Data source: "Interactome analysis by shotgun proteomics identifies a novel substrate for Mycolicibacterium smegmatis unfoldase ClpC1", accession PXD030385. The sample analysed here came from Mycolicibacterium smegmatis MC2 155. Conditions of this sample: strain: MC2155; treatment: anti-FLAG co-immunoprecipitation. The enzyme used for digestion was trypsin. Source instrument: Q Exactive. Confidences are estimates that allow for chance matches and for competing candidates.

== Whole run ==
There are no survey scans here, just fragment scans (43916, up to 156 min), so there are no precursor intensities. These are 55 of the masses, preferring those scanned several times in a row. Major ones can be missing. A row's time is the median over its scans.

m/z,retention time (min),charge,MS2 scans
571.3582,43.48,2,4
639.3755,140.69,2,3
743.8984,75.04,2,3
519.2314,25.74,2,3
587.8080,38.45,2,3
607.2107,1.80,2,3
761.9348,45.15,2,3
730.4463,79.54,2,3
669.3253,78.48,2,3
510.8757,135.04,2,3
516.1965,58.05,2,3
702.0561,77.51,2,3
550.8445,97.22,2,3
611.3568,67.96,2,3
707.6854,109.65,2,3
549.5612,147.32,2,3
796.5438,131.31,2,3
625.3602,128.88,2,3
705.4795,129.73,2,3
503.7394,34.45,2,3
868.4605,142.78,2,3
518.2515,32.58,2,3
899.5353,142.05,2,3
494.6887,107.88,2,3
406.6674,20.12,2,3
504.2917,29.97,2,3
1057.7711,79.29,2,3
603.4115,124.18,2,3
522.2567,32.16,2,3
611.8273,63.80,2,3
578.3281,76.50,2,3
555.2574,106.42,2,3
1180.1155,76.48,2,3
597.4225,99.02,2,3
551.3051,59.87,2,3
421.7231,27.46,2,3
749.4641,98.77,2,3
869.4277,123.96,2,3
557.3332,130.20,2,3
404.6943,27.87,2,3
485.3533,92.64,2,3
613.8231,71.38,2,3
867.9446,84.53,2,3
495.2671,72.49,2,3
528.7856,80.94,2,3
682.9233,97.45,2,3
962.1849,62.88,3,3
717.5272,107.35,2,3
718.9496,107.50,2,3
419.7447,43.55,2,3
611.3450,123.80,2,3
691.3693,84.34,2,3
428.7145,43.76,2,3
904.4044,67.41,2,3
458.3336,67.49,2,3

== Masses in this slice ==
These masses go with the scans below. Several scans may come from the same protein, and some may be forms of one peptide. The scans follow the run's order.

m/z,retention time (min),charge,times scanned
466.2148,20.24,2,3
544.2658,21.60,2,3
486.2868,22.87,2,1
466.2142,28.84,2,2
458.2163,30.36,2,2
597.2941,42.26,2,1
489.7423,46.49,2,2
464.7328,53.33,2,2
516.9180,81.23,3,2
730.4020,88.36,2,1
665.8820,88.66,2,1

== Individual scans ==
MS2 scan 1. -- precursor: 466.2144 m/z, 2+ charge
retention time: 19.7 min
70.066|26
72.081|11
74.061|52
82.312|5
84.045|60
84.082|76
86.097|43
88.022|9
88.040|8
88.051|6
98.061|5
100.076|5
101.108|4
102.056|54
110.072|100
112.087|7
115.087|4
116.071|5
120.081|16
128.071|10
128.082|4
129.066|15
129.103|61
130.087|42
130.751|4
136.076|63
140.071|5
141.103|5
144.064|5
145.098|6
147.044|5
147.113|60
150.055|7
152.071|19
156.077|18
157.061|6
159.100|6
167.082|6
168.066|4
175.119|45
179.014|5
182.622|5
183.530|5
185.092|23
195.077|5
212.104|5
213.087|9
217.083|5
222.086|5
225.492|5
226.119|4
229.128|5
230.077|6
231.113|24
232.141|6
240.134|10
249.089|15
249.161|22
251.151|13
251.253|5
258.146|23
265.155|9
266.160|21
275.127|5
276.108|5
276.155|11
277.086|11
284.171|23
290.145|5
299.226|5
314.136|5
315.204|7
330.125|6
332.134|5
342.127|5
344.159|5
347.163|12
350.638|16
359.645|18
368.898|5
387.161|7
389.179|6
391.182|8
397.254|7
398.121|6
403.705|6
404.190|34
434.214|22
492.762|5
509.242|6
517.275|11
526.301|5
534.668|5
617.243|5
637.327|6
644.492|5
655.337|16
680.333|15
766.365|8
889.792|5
Peak labels:
Imm-E-H2O: 84.045
Imm-K-NH3: 84.082
Imm-L/I: 86.097
Imm-K: 101.108
Imm-E: 102.056
Imm-H: 110.072
y1-H2O+: 129.103
y1-NH3+: 130.087
y1+: 147.113
b2-CH4SO+: 213.087
a2+: 249.089
y2-H2O+: 266.160
b2+: 277.086
y2+: 284.171
b3-CH4SO+: 342.127
y3+: 397.254
precursor-CH4SO++: 434.214
y4+: 526.301
y5-H2O+: 637.327
y5+: 655.337
y6-H2O+: 766.365
Suggested sequence: M(ox)EEELHK
Confidence in the match: almost certain, 99%

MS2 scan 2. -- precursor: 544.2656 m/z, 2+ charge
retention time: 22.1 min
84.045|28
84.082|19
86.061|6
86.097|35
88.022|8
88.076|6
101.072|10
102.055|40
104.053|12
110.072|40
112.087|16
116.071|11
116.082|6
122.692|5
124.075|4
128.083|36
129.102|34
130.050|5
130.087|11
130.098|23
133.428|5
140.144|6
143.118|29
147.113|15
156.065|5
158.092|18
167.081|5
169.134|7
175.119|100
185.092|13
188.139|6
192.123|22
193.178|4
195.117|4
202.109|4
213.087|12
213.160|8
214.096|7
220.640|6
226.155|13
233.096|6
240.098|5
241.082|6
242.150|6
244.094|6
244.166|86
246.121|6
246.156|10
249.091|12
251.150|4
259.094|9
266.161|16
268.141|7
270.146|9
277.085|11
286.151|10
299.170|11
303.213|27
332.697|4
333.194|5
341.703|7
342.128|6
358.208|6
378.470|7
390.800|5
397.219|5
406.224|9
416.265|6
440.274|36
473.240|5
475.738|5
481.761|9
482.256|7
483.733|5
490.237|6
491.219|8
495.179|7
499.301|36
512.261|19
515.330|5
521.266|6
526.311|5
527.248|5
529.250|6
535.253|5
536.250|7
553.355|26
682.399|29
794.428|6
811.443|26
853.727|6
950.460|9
Compared with scan 1, the neutral mass is about 156.10 Da heavier. Recurring here: that scan's b2+. Shifted by that mass: that scan's y1+ to 303.213 (y2+ here), y2+ to 440.274 (y3+ here), y3+ to 553.355 (y4+ here), y4+ to 682.399 (y5+ here), y5+ to 811.443 (y6+ here).
Peak labels:
Imm-E-H2O: 84.045
Imm-K-NH3: 84.082
Imm-L/I: 86.097
Imm-E: 102.055
Imm-M: 104.053
Imm-H: 110.072
Imm-R-NH3: 112.087
y1-NH3+: 158.092
y1+: 175.119
b2-CH4SO+: 213.087
a2+: 249.091
b2+: 277.085
y2+: 303.213
y5-H2O++: 332.697
y5-NH3++: 333.194
y5++: 341.703
b3-CH4SO+: 342.128
y6-H2O++: 397.219
y6++: 406.224
y3+: 440.274
precursor-CH4SO++: 512.261
precursor-H2O++: 535.253
y4+: 553.355
y5+: 682.399
y6+: 811.443
Suggested sequence: M(ox)EEELHKR
Confidence in the match: almost certain, 99%

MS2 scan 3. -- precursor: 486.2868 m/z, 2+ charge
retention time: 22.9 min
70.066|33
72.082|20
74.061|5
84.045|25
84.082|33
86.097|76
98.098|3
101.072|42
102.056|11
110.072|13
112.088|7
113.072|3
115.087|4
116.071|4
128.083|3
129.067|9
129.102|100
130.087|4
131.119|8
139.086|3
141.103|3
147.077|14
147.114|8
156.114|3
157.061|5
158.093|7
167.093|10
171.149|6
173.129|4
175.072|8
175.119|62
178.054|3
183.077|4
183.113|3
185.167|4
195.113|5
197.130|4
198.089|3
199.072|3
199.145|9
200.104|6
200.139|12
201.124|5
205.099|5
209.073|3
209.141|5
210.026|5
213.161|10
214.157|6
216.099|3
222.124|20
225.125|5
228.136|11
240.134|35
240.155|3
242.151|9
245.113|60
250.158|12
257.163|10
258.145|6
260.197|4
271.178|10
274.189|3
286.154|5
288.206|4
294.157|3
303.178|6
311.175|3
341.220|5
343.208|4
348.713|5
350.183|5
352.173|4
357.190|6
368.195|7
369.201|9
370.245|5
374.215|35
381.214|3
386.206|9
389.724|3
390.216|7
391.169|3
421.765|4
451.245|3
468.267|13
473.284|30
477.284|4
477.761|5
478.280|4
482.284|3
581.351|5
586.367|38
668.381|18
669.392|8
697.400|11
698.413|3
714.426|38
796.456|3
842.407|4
Peak labels:
Imm-V: 72.082
Imm-E-H2O: 84.045
Imm-K-NH3: 84.082
Imm-L/I: 86.097
Imm-Q: 101.072
a1+: 102.056
Imm-R-NH3: 112.088
y1-NH3+: 158.093
y1+: 175.119
b2-H2O+: 240.134
b2+: 258.145
y2-NH3+: 286.154
y2+: 303.178
internal-QLV: 341.220
y3-NH3+: 357.190
b3-H2O+: 368.195
internal-KQL: 370.245
y3+: 374.215
b3+: 386.206
y7++: 421.765
y4+: 473.284
precursor-H2O++: 477.284
y5+: 586.367
b6+: 669.392
y6-NH3+: 697.400
y6+: 714.426
Suggested sequence: EKQLVAQR
Confidence in the match: almost certain, 99%

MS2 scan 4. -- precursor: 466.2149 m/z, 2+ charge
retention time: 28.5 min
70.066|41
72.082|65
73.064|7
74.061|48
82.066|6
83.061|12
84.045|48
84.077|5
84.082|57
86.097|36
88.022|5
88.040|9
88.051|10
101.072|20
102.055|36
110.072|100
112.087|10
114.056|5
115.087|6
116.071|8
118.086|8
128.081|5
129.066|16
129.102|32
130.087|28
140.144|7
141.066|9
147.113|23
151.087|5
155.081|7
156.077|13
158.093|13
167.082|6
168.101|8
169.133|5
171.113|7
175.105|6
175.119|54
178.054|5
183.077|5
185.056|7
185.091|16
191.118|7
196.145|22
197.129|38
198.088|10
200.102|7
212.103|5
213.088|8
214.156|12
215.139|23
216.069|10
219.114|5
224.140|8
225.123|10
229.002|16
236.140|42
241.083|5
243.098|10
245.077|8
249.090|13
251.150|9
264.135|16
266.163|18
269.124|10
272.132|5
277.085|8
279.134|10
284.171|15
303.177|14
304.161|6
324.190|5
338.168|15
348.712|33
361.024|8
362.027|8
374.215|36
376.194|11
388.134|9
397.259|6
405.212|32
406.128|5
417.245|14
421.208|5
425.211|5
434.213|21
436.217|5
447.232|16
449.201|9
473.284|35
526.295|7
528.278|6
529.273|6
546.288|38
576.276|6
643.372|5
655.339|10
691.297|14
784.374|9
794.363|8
The same precursor as scan 1, but 9 min later. The peaks in common include scan 1's b2+, y1+, y2+, y3+, y4+ and y5+.
Peak labels:
Imm-E-H2O: 84.045
Imm-K-NH3: 84.082
Imm-L/I: 86.097
Imm-E: 102.055
Imm-H: 110.072
y1-H2O+: 129.102
y1-NH3+: 130.087
y1+: 147.113
b2-CH4SO+: 213.088
a2+: 249.090
y2-H2O+: 266.163
b2+: 277.085
y2+: 284.171
y3+: 397.259
b3+: 406.128
precursor-CH4SO++: 434.213
y4+: 526.295
y5+: 655.339
y6+: 784.374
Suggested sequence: M(ox)EEELHK
Confidence in the match: almost certain, 99%

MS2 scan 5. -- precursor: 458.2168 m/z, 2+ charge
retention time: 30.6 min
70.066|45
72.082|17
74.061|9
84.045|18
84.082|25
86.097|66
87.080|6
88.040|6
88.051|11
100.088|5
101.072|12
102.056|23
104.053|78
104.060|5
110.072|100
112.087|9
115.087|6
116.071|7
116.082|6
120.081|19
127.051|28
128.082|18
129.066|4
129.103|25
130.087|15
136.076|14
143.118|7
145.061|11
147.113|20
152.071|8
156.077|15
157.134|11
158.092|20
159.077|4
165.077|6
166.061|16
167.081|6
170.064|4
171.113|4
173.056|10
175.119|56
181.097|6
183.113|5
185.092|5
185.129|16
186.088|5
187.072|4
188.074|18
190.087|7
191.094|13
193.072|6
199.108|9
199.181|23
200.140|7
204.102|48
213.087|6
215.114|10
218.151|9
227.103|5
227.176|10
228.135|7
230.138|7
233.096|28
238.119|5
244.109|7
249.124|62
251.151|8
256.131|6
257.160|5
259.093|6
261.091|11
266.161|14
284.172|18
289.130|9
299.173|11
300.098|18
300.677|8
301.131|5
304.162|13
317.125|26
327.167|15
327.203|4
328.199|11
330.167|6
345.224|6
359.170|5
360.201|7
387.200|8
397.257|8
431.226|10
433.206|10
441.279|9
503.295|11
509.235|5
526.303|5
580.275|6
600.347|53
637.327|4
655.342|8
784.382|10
Against scan 1, this peptide measures about 16.00 Da lighter. Shared peaks include that scan's y1+, y2+, y3+, y4+ and y5+. Moved by the same mass: scan 1's b2+ to 261.091.
Peak labels:
Imm-E-H2O: 84.045
Imm-K-NH3: 84.082
Imm-L/I: 86.097
Imm-E: 102.056
Imm-M: 104.053
Imm-H: 110.072
y1-H2O+: 129.103
y1-NH3+: 130.087
y1+: 147.113
a2+: 233.096
b2+: 261.091
y2-H2O+: 266.161
y2+: 284.172
y3+: 397.257
internal-EELH: 509.235
y4+: 526.303
y5-H2O+: 637.327
y5+: 655.342
y6+: 784.382
Suggested sequence: MEEELHK
Confidence in the match: almost certain, 99%

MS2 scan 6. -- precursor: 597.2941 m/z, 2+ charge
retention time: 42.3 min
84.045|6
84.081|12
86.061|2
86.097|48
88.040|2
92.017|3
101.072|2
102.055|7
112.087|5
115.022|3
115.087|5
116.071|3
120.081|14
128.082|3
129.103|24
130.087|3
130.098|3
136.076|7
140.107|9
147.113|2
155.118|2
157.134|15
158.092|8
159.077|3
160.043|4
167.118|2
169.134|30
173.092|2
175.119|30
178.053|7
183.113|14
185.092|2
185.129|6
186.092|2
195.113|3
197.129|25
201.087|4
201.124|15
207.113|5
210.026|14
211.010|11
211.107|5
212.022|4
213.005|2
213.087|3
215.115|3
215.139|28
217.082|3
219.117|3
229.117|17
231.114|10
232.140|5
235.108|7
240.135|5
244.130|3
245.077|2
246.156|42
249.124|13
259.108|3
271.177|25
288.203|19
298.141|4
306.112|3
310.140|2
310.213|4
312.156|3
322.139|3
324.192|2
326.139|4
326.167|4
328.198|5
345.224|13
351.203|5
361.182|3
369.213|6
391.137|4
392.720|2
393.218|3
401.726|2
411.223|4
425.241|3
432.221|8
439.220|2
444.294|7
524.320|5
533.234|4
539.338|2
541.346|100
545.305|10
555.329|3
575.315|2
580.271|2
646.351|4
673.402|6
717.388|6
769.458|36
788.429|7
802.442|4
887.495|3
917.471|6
Peak labels:
Imm-E-H2O: 84.045
Imm-K-NH3: 84.081
Imm-L/I: 86.097
Imm-D: 88.040
a1+: 102.055
Imm-R-NH3: 112.087
Imm-F: 120.081
y1-NH3+: 158.092
y1+: 175.119
y2+: 246.156
a2+: 249.124
b2-H2O+: 259.108
y6-H2O++: 328.198
y3+: 361.182
y7-H2O++: 392.720
y7++: 401.726
y4+: 432.221
y5+: 545.305
y6+: 673.402
y7+: 802.442
y8+: 917.471
Suggested sequence: EFDEKIADAR
Confidence in the match: almost certain, 99%

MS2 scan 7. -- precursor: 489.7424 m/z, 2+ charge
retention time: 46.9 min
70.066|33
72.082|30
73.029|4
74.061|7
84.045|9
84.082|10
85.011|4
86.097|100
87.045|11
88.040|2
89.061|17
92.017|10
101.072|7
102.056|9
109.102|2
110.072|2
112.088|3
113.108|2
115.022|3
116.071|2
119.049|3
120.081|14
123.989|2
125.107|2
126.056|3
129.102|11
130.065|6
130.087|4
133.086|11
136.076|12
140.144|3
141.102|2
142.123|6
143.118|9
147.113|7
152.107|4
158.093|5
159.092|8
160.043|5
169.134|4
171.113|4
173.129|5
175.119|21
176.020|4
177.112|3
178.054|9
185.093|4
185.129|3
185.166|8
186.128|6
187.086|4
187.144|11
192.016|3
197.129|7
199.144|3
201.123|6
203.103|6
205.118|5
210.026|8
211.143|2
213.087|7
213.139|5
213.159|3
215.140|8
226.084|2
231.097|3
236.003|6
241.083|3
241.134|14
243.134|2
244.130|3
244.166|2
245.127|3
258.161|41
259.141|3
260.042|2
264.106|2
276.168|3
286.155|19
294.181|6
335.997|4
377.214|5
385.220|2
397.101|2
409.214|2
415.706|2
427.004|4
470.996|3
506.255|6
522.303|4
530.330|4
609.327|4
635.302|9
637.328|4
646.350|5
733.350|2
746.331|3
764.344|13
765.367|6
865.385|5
Peak labels:
Imm-T: 74.061
Imm-E-H2O: 84.045
Imm-L/I: 86.097
Imm-E: 102.056
Imm-R-NH3: 112.088
y1-NH3+: 158.093
y1+: 175.119
a2+: 187.144
b2-H2O+: 197.129
b2+: 215.140
y2-H2O+: 258.161
y2-NH3+: 259.141
y2+: 276.168
y3+: 377.214
y4+: 506.255
y5+: 635.302
y6-H2O+: 746.331
y6+: 764.344
y7+: 865.385
Suggested sequence: LTEEETTR
Confidence in the match: almost certain, 99%

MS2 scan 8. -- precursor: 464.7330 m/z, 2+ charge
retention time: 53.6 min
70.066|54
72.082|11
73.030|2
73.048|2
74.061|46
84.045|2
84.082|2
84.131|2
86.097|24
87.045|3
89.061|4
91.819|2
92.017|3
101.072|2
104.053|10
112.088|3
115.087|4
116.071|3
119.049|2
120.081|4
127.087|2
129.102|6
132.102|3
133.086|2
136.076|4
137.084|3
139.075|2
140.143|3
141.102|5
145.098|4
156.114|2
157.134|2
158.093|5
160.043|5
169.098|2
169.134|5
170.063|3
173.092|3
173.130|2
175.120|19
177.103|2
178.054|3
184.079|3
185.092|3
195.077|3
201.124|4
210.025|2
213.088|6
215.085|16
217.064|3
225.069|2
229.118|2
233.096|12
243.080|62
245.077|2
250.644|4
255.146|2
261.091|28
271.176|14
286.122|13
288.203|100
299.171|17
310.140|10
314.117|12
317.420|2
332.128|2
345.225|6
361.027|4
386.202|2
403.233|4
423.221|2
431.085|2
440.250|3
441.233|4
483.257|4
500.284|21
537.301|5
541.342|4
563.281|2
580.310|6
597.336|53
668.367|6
Peak labels:
Imm-P: 70.066
Imm-T: 74.061
Imm-L/I: 86.097
Imm-M: 104.053
Imm-R-NH3: 112.088
internal-AP-CO: 141.102
internal-TA-CO: 145.098
y1-NH3+: 158.093
b1+: 160.043
internal-AP: 169.098
internal-TA: 173.092
y1+: 175.120
internal-PD-CO: 185.092
internal-DL-CO: 201.124
internal-PD: 213.088
internal-DL: 229.118
a2+: 233.096
b2-H2O+: 243.080
y4++: 250.644
b2+: 261.091
y2-NH3+: 271.176
y2+: 288.203
y5++: 299.171
internal-PPD: 310.140
b3-H2O+: 314.117
b3+: 332.128
y3-NH3+: 386.202
y3+: 403.233
internal-PPDL: 423.221
y4-NH3+: 483.257
y4+: 500.284
y5-NH3+: 580.310
y5+: 597.336
y6+: 668.367
Suggested sequence: (fo)-MTAPPDLR
Confidence in the match: highly likely, 90%

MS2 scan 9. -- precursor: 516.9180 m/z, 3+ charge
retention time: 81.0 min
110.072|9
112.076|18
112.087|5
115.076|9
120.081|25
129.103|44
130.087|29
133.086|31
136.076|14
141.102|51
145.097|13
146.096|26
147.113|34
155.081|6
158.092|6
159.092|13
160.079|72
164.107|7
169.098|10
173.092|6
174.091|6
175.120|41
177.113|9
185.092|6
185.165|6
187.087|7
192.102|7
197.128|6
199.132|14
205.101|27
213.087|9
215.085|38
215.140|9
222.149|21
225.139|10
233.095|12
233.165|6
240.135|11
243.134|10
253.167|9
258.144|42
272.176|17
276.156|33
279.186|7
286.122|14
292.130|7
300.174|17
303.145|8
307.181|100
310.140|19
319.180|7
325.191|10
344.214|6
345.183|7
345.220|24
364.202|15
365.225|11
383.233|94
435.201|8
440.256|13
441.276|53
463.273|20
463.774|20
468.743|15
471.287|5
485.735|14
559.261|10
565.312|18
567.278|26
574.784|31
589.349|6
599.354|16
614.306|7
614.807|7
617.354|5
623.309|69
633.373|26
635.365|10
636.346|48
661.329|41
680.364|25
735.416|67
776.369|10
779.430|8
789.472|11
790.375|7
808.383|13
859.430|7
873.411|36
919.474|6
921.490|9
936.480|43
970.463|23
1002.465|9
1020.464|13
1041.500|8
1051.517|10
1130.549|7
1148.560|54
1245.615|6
Peak labels:
Imm-R-NH3: 112.087
Imm-F: 120.081
y1-H2O+: 129.103
y1-NH3+: 130.087
y1+: 147.113
y3-H2O++: 187.087
a2+: 205.101
b2-H2O+: 215.085
b2+: 233.095
y2-H2O+: 258.144
y2+: 276.156
b3-H2O+: 286.122
internal-PPD: 310.140
y7++: 468.743
y9++: 574.784
y10-H2O++: 614.306
y10-H2O++ isotope: 614.807
y10++: 623.309
y7+: 936.480
y9-H2O+: 1130.549
y9+: 1148.560
y10+: 1245.615
Suggested sequence: MTAPPDLREFDEK
Confidence in the match: almost certain, 99%

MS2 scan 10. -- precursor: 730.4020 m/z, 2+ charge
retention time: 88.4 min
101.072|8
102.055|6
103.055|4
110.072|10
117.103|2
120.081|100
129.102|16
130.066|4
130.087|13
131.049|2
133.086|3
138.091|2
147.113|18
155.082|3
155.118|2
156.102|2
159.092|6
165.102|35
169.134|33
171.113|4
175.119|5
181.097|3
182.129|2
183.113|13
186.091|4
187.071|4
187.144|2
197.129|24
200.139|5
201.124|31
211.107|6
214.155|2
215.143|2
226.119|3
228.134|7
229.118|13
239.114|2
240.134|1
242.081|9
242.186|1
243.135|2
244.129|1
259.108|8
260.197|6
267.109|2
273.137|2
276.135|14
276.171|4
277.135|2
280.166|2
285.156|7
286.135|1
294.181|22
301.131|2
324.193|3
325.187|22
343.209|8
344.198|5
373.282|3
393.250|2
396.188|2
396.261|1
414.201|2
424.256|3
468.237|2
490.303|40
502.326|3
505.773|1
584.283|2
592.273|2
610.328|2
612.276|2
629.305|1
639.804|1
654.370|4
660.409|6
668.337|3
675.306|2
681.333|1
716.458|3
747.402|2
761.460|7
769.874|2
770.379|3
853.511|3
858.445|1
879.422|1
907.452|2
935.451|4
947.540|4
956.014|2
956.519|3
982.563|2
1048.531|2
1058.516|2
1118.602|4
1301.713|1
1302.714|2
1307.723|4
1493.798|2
Peak labels:
a1+: 102.055
Imm-F: 120.081
y1-H2O+: 129.102
y1-NH3+: 130.087
y1+: 147.113
Imm-W: 159.092
internal-PV-CO: 169.134
internal-LG: 171.113
internal-PV: 197.129
a2+: 201.124
b2-H2O+: 211.107
b2+: 229.118
internal-NW-CO: 273.137
y2-H2O+: 276.171
internal-LGN: 285.156
y2+: 294.181
internal-NW: 301.131
b3-H2O+: 324.193
internal-PVF: 344.198
y3+: 393.250
y4+: 490.303
y6+: 660.409
b6-H2O+: 681.333
y7+: 761.460
y8+: 947.540
y10+: 1118.602
Suggested sequence: EVLGNWTGIPVFK
Confidence in the match: almost certain, 99%

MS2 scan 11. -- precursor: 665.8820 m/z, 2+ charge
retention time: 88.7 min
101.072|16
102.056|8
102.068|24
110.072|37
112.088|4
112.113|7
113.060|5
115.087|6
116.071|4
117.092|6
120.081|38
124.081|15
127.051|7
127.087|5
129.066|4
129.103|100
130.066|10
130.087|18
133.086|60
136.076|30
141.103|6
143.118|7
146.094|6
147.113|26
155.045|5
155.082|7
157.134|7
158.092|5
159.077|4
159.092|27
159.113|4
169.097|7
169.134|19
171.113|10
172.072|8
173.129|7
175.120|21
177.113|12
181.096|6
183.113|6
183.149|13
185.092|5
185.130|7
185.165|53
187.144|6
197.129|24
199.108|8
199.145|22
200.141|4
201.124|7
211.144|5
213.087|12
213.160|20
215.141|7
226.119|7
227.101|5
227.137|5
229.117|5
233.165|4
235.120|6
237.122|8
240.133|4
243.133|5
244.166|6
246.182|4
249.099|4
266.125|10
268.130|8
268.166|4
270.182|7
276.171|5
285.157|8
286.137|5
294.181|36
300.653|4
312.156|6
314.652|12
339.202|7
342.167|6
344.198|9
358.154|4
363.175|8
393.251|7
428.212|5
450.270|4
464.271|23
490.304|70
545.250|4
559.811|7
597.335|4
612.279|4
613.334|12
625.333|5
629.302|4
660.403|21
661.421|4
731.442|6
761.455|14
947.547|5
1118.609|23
Relative to scan 10, the neutral mass is about 129.04 Da lighter. The peaks in common include that scan's y1+, y2+, y3+, y4+, y6+, y7+ and y10+.
Peak labels:
Imm-F: 120.081
y1-H2O+: 129.103
y1-NH3+: 130.087
y1+: 147.113
Imm-W: 159.092
a2+: 185.165
b2+: 213.160
internal-GIP: 268.166
b3+: 270.182
y2-H2O+: 276.171
internal-LGN: 285.157
y2+: 294.181
internal-PVF: 344.198
internal-GNW: 358.154
y3+: 393.251
y4+: 490.304
y10++: 559.811
y6+: 660.403
y7+: 761.455
y10+: 1118.609
Suggested sequence: VLGNWTGIPVFK
Confidence in the match: almost certain, 99%

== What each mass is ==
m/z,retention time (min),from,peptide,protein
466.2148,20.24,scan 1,M(ox)EEELHK,clpC1
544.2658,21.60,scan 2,M(ox)EEELHKR,clpC1
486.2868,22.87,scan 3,EKQLVAQR,clpC1
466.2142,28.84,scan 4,M(ox)EEELHK,clpC1
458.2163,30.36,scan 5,MEEELHK,clpC1
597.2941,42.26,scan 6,EFDEKIADAR,clpC1
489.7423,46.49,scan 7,LTEEETTR,clpC1
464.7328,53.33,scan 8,(fo)-MTAPPDLR,clpC1
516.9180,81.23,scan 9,MTAPPDLREFDEK,clpC1
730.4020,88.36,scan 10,EVLGNWTGIPVFK,clpC1
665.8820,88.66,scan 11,VLGNWTGIPVFK,clpC1

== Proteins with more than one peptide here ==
- Scans 1, 2, 3, 4, 5, 6, 7, 8, 9, 10 and 11: 9 peptides of ATP-dependent Clp protease ATP-binding subunit ClpC1 (clpC1, A0R574). These scans cover residues 415-432, 454-461, 486-506 and 510-517 of its 848 residues.